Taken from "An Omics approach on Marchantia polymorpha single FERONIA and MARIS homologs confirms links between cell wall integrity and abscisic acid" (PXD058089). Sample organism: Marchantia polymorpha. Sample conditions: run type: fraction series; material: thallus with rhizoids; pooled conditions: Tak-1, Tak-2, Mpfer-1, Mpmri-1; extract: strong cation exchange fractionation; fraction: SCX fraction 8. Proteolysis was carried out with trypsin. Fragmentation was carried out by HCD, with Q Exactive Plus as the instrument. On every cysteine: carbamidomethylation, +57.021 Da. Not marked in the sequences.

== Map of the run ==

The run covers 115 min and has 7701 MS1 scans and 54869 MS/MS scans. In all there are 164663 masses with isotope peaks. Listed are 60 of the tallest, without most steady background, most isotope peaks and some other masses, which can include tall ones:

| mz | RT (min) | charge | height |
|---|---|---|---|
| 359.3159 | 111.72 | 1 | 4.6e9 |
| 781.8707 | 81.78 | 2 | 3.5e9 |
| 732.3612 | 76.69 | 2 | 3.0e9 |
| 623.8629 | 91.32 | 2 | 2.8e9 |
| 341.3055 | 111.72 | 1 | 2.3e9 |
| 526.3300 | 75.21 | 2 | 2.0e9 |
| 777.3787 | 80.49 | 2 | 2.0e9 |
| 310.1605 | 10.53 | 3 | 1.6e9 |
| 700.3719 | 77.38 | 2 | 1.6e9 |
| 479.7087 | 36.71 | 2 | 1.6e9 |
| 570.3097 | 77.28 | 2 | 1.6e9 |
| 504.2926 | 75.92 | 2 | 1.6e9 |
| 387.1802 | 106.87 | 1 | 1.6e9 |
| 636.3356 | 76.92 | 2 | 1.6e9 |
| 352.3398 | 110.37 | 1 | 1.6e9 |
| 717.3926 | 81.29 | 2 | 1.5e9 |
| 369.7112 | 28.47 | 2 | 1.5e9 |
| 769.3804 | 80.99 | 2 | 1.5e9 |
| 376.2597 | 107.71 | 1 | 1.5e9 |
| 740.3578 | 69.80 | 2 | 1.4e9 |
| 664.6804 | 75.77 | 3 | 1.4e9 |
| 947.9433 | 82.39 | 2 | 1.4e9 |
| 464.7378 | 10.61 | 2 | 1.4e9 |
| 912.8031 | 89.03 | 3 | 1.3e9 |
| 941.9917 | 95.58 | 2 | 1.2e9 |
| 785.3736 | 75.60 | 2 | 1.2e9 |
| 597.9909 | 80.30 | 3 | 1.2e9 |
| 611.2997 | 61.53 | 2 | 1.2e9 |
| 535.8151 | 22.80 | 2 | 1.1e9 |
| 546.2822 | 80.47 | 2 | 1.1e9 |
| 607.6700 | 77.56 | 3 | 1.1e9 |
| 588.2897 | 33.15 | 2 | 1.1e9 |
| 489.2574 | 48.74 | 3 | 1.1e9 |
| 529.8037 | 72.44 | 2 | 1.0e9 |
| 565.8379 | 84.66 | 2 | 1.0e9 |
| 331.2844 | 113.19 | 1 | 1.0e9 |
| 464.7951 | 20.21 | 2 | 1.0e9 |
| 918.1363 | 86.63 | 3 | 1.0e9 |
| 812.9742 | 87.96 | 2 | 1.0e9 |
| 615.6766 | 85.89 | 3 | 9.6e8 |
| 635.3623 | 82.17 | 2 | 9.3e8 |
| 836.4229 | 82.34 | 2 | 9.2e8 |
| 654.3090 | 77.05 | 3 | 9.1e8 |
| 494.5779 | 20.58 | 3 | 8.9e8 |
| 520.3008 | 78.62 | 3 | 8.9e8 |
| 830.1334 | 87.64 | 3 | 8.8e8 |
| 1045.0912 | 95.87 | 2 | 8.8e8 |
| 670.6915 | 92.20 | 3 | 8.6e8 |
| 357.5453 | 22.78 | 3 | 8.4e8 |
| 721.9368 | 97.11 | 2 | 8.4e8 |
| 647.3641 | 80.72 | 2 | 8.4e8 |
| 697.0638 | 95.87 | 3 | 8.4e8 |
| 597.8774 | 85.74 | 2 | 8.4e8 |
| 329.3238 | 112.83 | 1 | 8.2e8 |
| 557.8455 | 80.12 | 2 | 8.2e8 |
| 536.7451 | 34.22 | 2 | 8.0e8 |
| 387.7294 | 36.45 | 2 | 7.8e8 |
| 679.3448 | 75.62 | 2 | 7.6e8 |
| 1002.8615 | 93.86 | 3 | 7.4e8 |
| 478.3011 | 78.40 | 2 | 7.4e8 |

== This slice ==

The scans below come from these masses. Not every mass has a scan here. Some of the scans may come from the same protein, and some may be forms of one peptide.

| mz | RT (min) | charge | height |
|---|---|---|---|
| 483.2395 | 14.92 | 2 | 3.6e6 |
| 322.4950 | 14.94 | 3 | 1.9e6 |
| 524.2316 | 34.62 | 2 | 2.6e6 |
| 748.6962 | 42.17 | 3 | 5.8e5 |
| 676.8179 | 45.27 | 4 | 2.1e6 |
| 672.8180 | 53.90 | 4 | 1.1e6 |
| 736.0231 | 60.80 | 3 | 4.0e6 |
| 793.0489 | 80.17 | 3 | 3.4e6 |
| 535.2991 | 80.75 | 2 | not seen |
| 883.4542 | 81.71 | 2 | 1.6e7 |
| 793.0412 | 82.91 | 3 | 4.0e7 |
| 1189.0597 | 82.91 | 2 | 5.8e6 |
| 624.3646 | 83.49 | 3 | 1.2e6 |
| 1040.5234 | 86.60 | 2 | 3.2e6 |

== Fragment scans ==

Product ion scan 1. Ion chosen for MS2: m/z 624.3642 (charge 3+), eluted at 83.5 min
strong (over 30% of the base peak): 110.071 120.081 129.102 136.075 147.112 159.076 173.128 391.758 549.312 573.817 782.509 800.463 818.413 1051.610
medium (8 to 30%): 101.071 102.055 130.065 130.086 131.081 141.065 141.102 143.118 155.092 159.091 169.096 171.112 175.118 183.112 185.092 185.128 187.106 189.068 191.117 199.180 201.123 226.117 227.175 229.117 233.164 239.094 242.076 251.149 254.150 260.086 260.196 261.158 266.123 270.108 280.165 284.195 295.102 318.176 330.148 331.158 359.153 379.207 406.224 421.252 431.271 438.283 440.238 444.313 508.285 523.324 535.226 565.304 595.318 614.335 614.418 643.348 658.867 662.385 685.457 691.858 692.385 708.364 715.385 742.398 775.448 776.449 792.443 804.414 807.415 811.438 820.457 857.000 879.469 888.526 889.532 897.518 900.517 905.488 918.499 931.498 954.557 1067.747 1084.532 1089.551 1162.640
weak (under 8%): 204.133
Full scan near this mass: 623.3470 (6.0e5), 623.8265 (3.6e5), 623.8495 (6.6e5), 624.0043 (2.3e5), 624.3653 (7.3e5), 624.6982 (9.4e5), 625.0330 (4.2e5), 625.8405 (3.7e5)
Candidates, best first:
1. ASIGLLHQPGDPAGLALLK, 99%
Source protein: HpcH/HpaI aldolase/citrate lyase domain-containing protein (AXG93_3017s1370, A0A176WJJ7)
Peak annotations: 782.51 [y8] | 391.76 [y8++] | 1051.61 [y11] | 800.46 [y16++] | 110.07 [imm. H] | 129.10 [y1-H2O] | 147.11 [y1] | 159.08 [b2] | 131.08 [a2] | 685.46 [y7] | 614.42 [y6] | 254.15 [b3-H2O] | 260.20 [y2] | 379.21 [LHQ internal] | 658.87 [y13++] | 130.09 [y1-NH3] | 421.25 [GLLH internal] | 1162.64 [y12-NH3] | 820.46 [b8] | 857.00 [y17++] | 270.11 [PGD internal] | 141.07 [b2-H2O] | 284.20 [IGL internal] | 444.31 [y4] | 900.52 [y18++] | 226.12 [PAG internal] | 523.32 [PAGLAL internal] | 954.56 [y10] | 101.07 [imm. Q]

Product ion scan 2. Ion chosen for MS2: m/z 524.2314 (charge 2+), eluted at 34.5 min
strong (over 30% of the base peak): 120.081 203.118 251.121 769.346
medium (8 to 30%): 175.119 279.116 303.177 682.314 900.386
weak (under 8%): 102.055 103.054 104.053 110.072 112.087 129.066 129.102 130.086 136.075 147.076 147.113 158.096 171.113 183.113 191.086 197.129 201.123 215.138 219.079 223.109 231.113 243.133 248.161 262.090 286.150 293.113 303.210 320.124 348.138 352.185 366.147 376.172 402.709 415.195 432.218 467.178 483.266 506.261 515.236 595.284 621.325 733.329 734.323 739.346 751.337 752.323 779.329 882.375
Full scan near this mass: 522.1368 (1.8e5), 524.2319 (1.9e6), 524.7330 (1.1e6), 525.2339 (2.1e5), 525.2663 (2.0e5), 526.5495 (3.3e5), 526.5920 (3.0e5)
Candidates, best first:
1. FMSSYEQR, 99%
Source protein: Matrin-type domain-containing protein (AXG93_4360s1150, A0A176W311)
Peak annotations: 769.35 [y6] | 251.12 [a2] | 120.08 [imm. F] | 900.39 [y7] | 303.18 [y2] | 682.31 [y5] | 279.12 [b2] | 175.12 [y1] | 595.28 [y4] | 104.05 [imm. M] | 432.22 [y3] | 136.08 [imm. Y] | 751.34 [y6-H2O] | 286.15 [y2-NH3] | 882.38 [y7-H2O] | 752.32 [y6-NH3] | 102.06 [imm. E] | 366.15 [b3] | 112.09 [imm. R-NH3] | 219.08 [MS internal] | 376.17 [y6-H2O++] | 467.18 [SSYE internal] | 293.11 [YE internal] | 348.14 [b3-H2O] | 191.09 [MS-CO internal] | 415.20 [y3-NH3]

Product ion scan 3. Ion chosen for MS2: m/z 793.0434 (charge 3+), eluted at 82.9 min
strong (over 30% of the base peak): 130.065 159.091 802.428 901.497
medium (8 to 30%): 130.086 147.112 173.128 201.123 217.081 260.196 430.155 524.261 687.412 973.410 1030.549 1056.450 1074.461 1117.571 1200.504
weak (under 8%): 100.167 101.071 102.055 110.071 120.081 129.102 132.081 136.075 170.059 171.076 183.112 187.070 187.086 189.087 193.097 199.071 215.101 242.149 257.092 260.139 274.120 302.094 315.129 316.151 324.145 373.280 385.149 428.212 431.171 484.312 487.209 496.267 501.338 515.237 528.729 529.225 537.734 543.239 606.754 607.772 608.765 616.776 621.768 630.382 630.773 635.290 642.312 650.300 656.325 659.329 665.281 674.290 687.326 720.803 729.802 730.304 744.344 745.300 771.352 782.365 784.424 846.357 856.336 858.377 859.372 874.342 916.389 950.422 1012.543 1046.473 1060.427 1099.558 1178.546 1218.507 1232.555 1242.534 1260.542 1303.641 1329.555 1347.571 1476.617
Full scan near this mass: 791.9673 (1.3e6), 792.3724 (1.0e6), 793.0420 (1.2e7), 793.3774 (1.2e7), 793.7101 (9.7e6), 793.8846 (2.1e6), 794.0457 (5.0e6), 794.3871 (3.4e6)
Candidates, best first:
1. TVWHYGN(+0.98)GGTWSEVDGEQILK, 99%
Source protein: Uncharacterized protein (AXG93_2139s1310, A0A176WK98)
Peak annotations: 159.09 [imm. W] | 802.43 [y7] | 901.50 [y8] | 1117.57 [y10] | 1074.46 [b10] | 1056.45 [b10-H2O] | 147.11 [y1] | 173.13 [a2] | 217.08 [SE internal] | 260.20 [y2] | 201.12 [b2] | 524.26 [b4] | 430.16 [DGEQ internal] | 130.09 [y1-NH3] | 973.41 [b9] | 129.10 [y1-H2O] | 501.34 [y4] | 859.37 [b7] | 373.28 [y3] | 199.07 [SE-H2O internal] | 621.77 [b11-H2O++] | 1260.54 [b11] | 110.07 [imm. H] | 744.34 [b6] | 1476.62 [b13] | 189.09 [SE-CO internal] | 102.06 [imm. E] | 315.13 [GEQ internal] | 324.15 [WH internal] | 687.33 [b5] | 1329.56 [b12-H2O] | 665.28 [b12-H2O++] | 916.39 [b8] | 101.07 [imm. Q] | 428.21 [GEQI internal] | 529.23 [b10-NH3++] | 496.27 [a4] | 1242.53 [b11-H2O] | 183.11 [b2-H2O] | 630.38 [y5] | 1099.56 [y10-H2O] | 730.30 [b13-NH3++] | 136.08 [imm. Y] | 729.80 [b13-H2O++] | 487.21 [b9++] | 1046.47 [a10] | 215.10 [VD internal] | 1303.64 [y11] | 528.73 [b10-H2O++] | 316.15 [SEV internal] | 674.29 [b12++] | 274.12 [WS internal] | 630.77 [b11++] | 537.73 [b10++] | 187.07 [GE internal] | 242.15 [QI internal] | 1347.57 [b12] | 784.42 [y7-H2O] | 484.31 [y4-NH3] | 659.33 [a5]

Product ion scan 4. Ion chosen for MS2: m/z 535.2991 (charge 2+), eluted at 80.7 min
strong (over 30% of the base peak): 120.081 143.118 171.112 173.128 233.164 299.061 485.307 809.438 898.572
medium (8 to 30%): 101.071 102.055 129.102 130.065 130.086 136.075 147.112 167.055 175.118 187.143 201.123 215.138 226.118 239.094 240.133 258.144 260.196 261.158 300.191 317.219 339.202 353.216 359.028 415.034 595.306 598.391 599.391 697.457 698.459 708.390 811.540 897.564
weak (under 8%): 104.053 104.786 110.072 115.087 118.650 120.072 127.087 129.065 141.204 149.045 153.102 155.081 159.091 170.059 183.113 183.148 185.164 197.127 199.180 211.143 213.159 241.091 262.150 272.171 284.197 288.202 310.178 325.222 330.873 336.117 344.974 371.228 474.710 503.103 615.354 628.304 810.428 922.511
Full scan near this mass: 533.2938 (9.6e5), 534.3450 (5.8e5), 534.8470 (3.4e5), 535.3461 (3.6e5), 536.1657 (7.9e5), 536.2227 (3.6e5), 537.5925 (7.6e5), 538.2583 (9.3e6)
Candidates, best first:
1. FLTLYDGLK, 99%
Source protein: Ubiquinol oxidase (Mp_7g11430, A0AAF6BYE9)
Peak annotations: 120.08 [imm. F] | 233.16 [a2] | 809.44 [y7] | 136.08 [imm. Y] | 129.10 [y1-H2O] | 147.11 [y1] | 300.19 [y3-NH3] | 595.31 [y5] | 130.09 [y1-NH3] | 708.39 [y6] | 261.16 [b2] | 317.22 [y3] | 260.20 [y2] | 336.12 [YDG internal]
Apparently also in the isolation window: AVSLVLPQLK, charge 2, m/z 534.34; its peaks: 171.11 [b2] | 258.14 [b3] | 371.23 [b4] | 485.31 [y4] | 598.39 [y5] | 697.46 [y6]

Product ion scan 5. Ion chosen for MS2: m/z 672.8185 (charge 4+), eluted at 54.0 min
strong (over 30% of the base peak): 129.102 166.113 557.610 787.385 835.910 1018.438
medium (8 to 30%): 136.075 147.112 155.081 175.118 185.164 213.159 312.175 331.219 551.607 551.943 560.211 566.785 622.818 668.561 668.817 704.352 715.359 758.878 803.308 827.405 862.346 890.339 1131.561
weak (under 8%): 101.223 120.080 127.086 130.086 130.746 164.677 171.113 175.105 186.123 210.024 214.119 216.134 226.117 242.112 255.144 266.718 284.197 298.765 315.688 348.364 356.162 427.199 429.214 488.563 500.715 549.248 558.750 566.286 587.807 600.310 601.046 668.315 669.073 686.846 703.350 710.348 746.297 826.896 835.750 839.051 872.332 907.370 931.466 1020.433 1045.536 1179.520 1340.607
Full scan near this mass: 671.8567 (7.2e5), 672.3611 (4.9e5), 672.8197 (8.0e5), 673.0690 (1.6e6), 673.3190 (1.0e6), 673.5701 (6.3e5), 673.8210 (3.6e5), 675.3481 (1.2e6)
Candidates, best first:
1. (+42.01)-MDRDWGSKPGSGGAATAQNEAIDRR, 99%
Source protein: Matrin-type domain-containing protein (AXG93_4360s1150, A0A176W311)
Peak annotations: 835.91 [y17++] | 557.61 [y17+++] | 787.39 [y16++] | 1018.44 [b8] | 166.11 [y2++] | 890.34 [b7] | 758.88 [y15++] | 715.36 [y14++] | 175.12 [y1] | 827.41 [y17-NH3++] | 560.21 [b4] | 668.56 [precursor-NH3++++] | 803.31 [b6] | 331.22 [y2] | 622.82 [y11++] | 668.82 [precursor-NH3++++ M+1] | 862.35 [a7] | 155.08 [PG internal] | 216.13 [SK internal] | 686.85 [y13++] | 668.32 [precursor-H2O++++] | 600.31 [y18+++] | 872.33 [b7-H2O] | 1179.52 [b23++] | 746.30 [b5] | 710.35 [y21+++] | 669.07 [precursor-NH3++++ M+2] | 315.69 [y5++] | 500.72 [b8-H2O++] | 429.21 [y3-NH3] | 127.09 [PG-CO internal] | 549.25 [b9-H2O++] | 242.11 [PGS internal]

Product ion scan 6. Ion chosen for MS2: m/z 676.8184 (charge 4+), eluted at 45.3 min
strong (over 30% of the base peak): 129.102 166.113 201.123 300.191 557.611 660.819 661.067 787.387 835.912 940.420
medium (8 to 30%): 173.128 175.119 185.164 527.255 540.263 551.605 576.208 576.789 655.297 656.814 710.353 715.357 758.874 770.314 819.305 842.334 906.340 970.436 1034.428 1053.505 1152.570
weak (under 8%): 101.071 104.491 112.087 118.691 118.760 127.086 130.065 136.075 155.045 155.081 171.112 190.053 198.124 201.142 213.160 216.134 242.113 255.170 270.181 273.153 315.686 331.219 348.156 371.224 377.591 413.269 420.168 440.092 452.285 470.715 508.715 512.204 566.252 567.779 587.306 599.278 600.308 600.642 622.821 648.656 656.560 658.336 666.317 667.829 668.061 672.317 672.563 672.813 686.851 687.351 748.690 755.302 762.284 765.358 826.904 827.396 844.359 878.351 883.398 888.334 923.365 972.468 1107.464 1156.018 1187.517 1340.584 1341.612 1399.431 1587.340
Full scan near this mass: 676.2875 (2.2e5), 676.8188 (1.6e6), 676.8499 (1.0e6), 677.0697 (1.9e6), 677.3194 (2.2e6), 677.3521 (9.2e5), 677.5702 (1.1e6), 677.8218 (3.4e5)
Against scan 5, this peptide measures about 16.00 Da heavier. Shared peaks include scan 5's y13++, y14++, y15++, y16++, y17++, y17+++, y18+++ and y21+++. Shifted by that mass: that scan's b4 to 576.21, b5 to 762.28, b6 to 819.31, b7 to 906.34, b8 to 1034.43.
Candidates, best first:
1. (+42.01)-M(+15.99)DRDWGSKPGSGGAATAQNEAIDRR, 99%
Source protein: Matrin-type domain-containing protein (AXG93_4360s1150, A0A176W311)
Peak annotations: 835.91 [y17++] | 557.61 [y17+++] | 661.07 [precursor-CH4SO++++ M+1] | 660.82 [precursor-CH4SO++++] | 166.11 [y2++] | 787.39 [y16++] | 906.34 [b7] | 970.44 [b8-CH4SO] | 758.87 [y15++] | 1034.43 [b8] | 715.36 [y14++] | 175.12 [y1] | 710.35 [y21+++] | 576.21 [b4] | 819.31 [b6] | 331.22 [y2] | 672.81 [precursor-NH3++++ M+1] | 600.64 [y18+++ M+1] | 672.56 [precursor-NH3++++] | 687.35 [y13++ M+1] | 827.40 [y17-NH3++] | 508.72 [b8-H2O++] | 672.32 [precursor-H2O++++] | 315.69 [y5++] | 190.05 [b1] | 600.31 [y18+++] | 762.28 [b5] | 826.90 [y17-H2O++] | 686.85 [y13++] | 622.82 [y11++] | 566.25 [b9++] | 1187.52 [b23++] | 888.33 [b7-H2O] | 242.11 [PGS internal] | 748.69 [y22+++] | 658.34 [y12++] | 101.07 [imm. Q] | 587.31 [y10++] | 112.09 [imm. R-NH3] | 273.15 [GSK internal]

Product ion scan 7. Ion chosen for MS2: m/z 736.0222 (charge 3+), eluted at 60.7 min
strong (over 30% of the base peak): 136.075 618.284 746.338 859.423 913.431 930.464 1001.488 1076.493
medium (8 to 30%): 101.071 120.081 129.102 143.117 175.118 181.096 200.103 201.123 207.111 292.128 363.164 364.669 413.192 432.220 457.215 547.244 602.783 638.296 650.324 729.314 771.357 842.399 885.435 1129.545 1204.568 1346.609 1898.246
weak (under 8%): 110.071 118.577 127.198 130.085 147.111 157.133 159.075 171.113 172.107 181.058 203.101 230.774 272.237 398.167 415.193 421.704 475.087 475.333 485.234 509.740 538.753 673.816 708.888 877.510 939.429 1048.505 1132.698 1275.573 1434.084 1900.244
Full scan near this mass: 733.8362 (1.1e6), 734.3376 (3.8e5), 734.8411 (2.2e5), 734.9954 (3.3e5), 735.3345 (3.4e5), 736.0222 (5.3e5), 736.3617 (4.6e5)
Candidates, best first: no reliable match
Several fragments fit a peptide of similar m/z: LREEQDAAYQAALQADQER, charge 3, m/z 735.69; its peaks: 175.12 [y1] | 432.22 [y3] | 547.24 [y4] | 618.28 [y5] | 746.34 [y6] | 842.40 [b7] | 859.42 [y7] | 913.43 [b8] | 930.46 [y8]

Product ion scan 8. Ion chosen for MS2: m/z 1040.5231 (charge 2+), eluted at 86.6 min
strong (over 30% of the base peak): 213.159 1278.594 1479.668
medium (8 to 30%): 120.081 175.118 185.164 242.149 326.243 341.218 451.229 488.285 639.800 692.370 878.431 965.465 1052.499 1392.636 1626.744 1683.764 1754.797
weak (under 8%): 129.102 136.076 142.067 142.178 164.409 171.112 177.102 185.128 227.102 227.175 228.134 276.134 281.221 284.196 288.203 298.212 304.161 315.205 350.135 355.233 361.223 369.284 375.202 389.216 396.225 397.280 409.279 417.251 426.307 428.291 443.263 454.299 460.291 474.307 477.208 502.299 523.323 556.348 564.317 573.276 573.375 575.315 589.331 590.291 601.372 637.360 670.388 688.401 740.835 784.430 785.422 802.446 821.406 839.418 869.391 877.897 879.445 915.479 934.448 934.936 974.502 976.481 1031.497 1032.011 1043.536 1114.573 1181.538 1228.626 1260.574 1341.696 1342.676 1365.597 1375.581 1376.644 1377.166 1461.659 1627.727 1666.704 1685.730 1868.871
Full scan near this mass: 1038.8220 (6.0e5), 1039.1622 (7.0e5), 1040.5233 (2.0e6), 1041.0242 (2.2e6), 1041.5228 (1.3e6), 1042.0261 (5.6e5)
Candidates, best first:
1. VLLAGFSNPESSGEQLFER, 99%
Source protein: HpcH/HpaI aldolase/citrate lyase domain-containing protein (AXG93_3017s1370, A0A176WJJ7)
Peak annotations: 1278.59 [y11] | 213.16 [b2] | 1479.67 [y13] | 326.24 [b3] | 1683.76 [y15] | 1392.64 [y12] | 1052.50 [y9] | 185.16 [a2] | 965.47 [y8] | 878.43 [y7] | 451.23 [y3] | 175.12 [y1] | 639.80 [y11++] | 242.15 [QL internal] | 120.08 [imm. F] | 1754.80 [y16] | 1626.74 [y14] | 692.37 [y5] | 304.16 [y2] | 601.37 [b6] | 564.32 [y4] | 397.28 [b4] | 573.38 [a6] | 454.30 [b5] | 1181.54 [y10] | 389.22 [QLF internal] | 802.45 [b8] | 185.13 [LA internal] | 426.31 [a5] | 1260.57 [y11-H2O] | 785.42 [b8-NH3] | 688.40 [b7] | 298.21 [LLA internal] | 276.13 [AGF internal] | 821.41 [y6] | 227.10 [PE internal] | 877.90 [y16++] | 670.39 [b7-H2O] | 784.43 [b8-H2O] | 369.28 [a4] | 1032.01 [precursor-NH3++] | 934.45 [y17++] | 227.18 [LL internal] | 1461.66 [y13-H2O] | 355.23 [LLAG internal] | 869.39 [y16-NH3++]

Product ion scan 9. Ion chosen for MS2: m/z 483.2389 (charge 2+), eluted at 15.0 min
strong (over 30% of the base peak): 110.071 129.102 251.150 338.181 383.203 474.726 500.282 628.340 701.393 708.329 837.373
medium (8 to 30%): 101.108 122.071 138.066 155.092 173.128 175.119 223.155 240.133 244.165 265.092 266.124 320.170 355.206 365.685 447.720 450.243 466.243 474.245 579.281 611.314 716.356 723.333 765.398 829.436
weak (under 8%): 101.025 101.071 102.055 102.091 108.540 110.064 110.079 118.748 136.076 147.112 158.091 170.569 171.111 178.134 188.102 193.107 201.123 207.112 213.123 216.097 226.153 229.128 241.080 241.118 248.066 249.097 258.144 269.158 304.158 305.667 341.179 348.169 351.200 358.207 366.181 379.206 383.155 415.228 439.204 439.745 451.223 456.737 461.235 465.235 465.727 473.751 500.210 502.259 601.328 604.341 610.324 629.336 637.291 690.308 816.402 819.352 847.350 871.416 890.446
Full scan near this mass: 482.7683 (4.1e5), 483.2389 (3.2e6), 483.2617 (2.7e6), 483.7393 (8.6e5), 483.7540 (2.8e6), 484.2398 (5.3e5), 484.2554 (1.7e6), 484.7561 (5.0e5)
Candidates, best first:
1. KEEEGFRA, 85%
2. other, 15%
Source protein: Uncharacterized protein (AXG93_773s1890, A0A176W9X5)
Peak annotations: 837.37 [y7] | 708.33 [y6] | 474.73 [precursor-NH3++] | 450.24 [y4] | 579.28 [y5] | 240.13 [b2-H2O] | 101.11 [a1] | 690.31 [y6-H2O] | 241.12 [b2-NH3] | 819.35 [y7-H2O] | 258.14 [b2] | 229.13 [y2-NH3] | 102.06 [imm. E]
Apparently also in the isolation window: SLHQPVER, charge 2, m/z 483.26; its peaks: 175.12 [y1] | 201.12 [b2] | 304.16 [y2] | 338.18 [b3] | 466.24 [b4] | 500.28 [y4] | 628.34 [y5] | 765.40 [y6]

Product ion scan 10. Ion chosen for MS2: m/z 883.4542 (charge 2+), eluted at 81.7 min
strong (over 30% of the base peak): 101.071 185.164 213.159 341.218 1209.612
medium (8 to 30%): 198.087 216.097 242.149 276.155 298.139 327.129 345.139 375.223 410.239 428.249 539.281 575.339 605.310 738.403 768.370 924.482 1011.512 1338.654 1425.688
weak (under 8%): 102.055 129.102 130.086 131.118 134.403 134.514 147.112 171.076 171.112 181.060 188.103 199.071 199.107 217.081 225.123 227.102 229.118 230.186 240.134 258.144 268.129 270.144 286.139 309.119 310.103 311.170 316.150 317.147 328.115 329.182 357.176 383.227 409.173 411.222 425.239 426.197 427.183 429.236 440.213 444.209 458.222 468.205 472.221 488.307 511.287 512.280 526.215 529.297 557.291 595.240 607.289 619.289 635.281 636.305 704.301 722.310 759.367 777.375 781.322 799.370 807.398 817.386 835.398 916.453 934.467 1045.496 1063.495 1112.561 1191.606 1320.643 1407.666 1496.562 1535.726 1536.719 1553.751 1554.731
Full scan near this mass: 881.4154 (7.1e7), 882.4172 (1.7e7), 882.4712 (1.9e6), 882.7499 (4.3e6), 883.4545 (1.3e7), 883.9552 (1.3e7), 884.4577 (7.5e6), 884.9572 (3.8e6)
Candidates, best first:
1. VIQSEPTSWYSIVEK, 99%
Source protein: Uncharacterized protein (AXG93_2139s1310, A0A176WK98)
Peak annotations: 1209.61 [y10] | 185.16 [a2] | 341.22 [b3] | 101.07 [imm. Q] | 213.16 [b2] | 1425.69 [y12] | 327.13 [QSE-H2O internal] | 198.09 [QS-H2O internal] | 768.37 [y13-H2O++] | 575.34 [y5] | 216.10 [QS internal] | 345.14 [QSE internal] | 738.40 [y6] | 242.15 [IQ internal] | 375.22 [y3] | 539.28 [b5-H2O] | 410.24 [b4-H2O] | 605.31 [y10++] | 428.25 [b4] | 276.16 [y2] | 924.48 [y7] | 1011.51 [y8] | 1338.65 [y11] | 147.11 [y1] | 102.06 [imm. E] | 411.22 [b4-NH3] | 258.14 [y2-H2O] | 1536.72 [y13-NH3] | 557.29 [b5] | 488.31 [y4] | 199.07 [SE-H2O internal] | 1112.56 [y9] | 635.28 [PTSWY internal] | 1553.75 [y13] | 1191.61 [y10-H2O] | 129.10 [y1-H2O] | 199.11 [PT internal] | 529.30 [a5] | 458.22 [IQSE internal] | 429.24 [SIVE internal] | 171.11 [PT-CO internal] | 217.08 [SE internal] | 722.31 [PTSWYS internal] | 130.09 [y1-NH3] | 329.18 [IQS internal] | 472.22 [PTSW internal] | 227.10 [EP internal] | 268.13 [PTS-H2O internal] | 311.17 [IQS-H2O internal] | 1407.67 [y12-H2O] | 229.12 [VE internal] | 188.10 [QS-CO internal] | 286.14 [PTS internal] | 777.38 [y13++] | 1320.64 [y11-H2O] | 1535.73 [y13-H2O]

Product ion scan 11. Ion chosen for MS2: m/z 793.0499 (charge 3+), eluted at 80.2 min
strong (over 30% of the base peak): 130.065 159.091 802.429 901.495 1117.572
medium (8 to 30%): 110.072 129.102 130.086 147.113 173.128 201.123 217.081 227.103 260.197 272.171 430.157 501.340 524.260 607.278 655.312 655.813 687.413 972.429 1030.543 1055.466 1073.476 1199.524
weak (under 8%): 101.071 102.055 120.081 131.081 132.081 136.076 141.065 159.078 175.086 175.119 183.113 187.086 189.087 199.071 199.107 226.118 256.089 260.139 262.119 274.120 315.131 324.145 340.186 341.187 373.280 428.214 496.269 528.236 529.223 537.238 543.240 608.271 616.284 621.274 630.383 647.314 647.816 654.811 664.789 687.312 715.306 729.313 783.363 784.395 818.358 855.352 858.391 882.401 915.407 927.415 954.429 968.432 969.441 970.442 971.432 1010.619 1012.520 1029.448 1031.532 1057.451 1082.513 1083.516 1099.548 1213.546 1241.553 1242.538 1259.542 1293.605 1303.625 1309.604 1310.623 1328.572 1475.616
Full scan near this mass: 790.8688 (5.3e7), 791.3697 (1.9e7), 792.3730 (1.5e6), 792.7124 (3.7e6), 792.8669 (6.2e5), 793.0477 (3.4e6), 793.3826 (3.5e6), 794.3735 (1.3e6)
Candidates, best first:
1. TVWHYGNGGTWSEVDGEQILK via the M+1 peak, 99%
Source protein: Uncharacterized protein (AXG93_2139s1310, A0A176WK98)
Peak annotations: 159.09 [imm. W] | 802.43 [y7] | 901.50 [y8] | 1117.57 [y10] | 147.11 [y1] | 1055.47 [b10-H2O] | 173.13 [a2] | 1073.48 [b10] | 201.12 [b2] | 1030.54 [y9] | 129.10 [y1-H2O] | 260.20 [y2] | 217.08 [SE internal] | 972.43 [b9] | 130.09 [y1-NH3] | 501.34 [y4] | 430.16 [DGEQ internal] | 524.26 [b4] | 110.07 [imm. H] | 621.27 [b11-H2O++] | 136.08 [imm. Y] | 1241.55 [b11-H2O] | 373.28 [y3] | 858.39 [b7] | 315.13 [GEQ internal] | 141.07 [GT-H2O internal] | 159.08 [GT internal] | 189.09 [SE-CO internal] | 101.07 [imm. Q] | 1099.55 [y10-H2O] | 664.79 [b12-H2O++] | 199.07 [SE-H2O internal] | 528.24 [b10-H2O++] | 102.06 [imm. E] | 954.43 [b9-H2O] | 1475.62 [b13] | 1242.54 [b11-NH3] | 428.21 [GEQI internal] | 131.08 [GT-CO internal] | 324.15 [WH internal] | 537.24 [b10++] | 915.41 [b8] | 274.12 [WS internal] | 729.31 [b13-H2O++] | 496.27 [a4] | 1012.52 [y9-H2O] | 1259.54 [b11] | 1328.57 [b12-H2O] | 630.38 [y5] | 183.11 [b2-H2O]

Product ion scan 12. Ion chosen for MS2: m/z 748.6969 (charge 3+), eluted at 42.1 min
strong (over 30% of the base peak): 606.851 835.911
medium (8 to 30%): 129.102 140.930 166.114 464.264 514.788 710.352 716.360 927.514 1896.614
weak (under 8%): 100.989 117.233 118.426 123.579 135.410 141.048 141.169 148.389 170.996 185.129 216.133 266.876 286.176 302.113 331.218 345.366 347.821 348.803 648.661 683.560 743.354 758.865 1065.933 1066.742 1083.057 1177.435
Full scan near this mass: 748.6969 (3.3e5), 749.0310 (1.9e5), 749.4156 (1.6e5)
Compared with scan 5, the neutral mass is about 444.18 Da lighter. Shared peaks include scan 5's y2, y2++, y15++, y17++ and y21+++. Shifted by that mass: scan 5's b5 to 302.11 (b2 here).
Candidates, best first:
1. DWGSKPGSGGAATAQNEAIDRR, 60%
2. other, 40%
Source protein: Matrin-type domain-containing protein (AXG93_4360s1150, A0A176W311), if the peptide is right
Peak annotations: 835.91 [y17++] | 166.11 [y2++] | 710.35 [y21+++] | 758.87 [y15++] | 302.11 [b2] | 331.22 [y2]

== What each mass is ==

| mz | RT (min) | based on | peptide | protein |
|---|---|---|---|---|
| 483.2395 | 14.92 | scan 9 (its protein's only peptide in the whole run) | KEEEGFRA | Uncharacterized protein (A0A176W9X5) (rests on one peptide) |
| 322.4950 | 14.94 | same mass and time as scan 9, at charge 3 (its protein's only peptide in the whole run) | KEEEGFRA | Uncharacterized protein (A0A176W9X5) (rests on one peptide) |
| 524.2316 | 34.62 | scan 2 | FMSSYEQR | Matrin-type domain-containing protein (A0A176W311) |
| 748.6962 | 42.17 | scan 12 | DWGSKPGSGGAATAQNEAIDRR (uncertain) | Matrin-type domain-containing protein (A0A176W311), if the peptide is right |
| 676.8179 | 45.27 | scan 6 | (+42.01)-M(+15.99)DRDWGSKPGSGGAATAQNEAIDRR | Matrin-type domain-containing protein (A0A176W311) |
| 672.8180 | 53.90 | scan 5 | (+42.01)-MDRDWGSKPGSGGAATAQNEAIDRR | Matrin-type domain-containing protein (A0A176W311) |
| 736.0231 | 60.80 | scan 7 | unknown | - |
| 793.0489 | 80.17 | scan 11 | TVWHYGNGGTWSEVDGEQILK via the M+1 peak | Uncharacterized protein (A0A176WK98) |
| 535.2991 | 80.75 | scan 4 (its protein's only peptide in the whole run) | FLTLYDGLK | Ubiquinol oxidase (A0AAF6BYE9) (rests on one peptide) |
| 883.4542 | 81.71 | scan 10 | VIQSEPTSWYSIVEK | Uncharacterized protein (A0A176WK98) |
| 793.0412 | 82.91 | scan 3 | TVWHYGN(+0.98)GGTWSEVDGEQILK | Uncharacterized protein (A0A176WK98) |
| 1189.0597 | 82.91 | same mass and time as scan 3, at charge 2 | TVWHYGN(+0.98)GGTWSEVDGEQILK | Uncharacterized protein (A0A176WK98) |
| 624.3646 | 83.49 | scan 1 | ASIGLLHQPGDPAGLALLK | HpcH/HpaI aldolase/citrate lyase domain-containing protein (A0A176WJJ7) |
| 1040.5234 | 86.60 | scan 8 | VLLAGFSNPESSGEQLFER | HpcH/HpaI aldolase/citrate lyase domain-containing protein (A0A176WJJ7) |

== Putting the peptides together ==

- Scans 1 and 8: 2 peptides of HpcH/HpaI aldolase/citrate lyase domain-containing protein (AXG93_3017s1370, A0A176WJJ7). These scans cover residues 288-306 and 319-337 of its 368 residues.
- Scans 2, 5 and 6: 2 peptides of Matrin-type domain-containing protein (AXG93_4360s1150, A0A176W311). These scans cover residues 1-25 and 149-156 of its 376 residues. Scan 12 may belong here too.
- Scans 3, 10 and 11: 2 peptides of Uncharacterized protein (AXG93_2139s1310, A0A176WK98). These scans cover residues 9-44 of its 159 residues.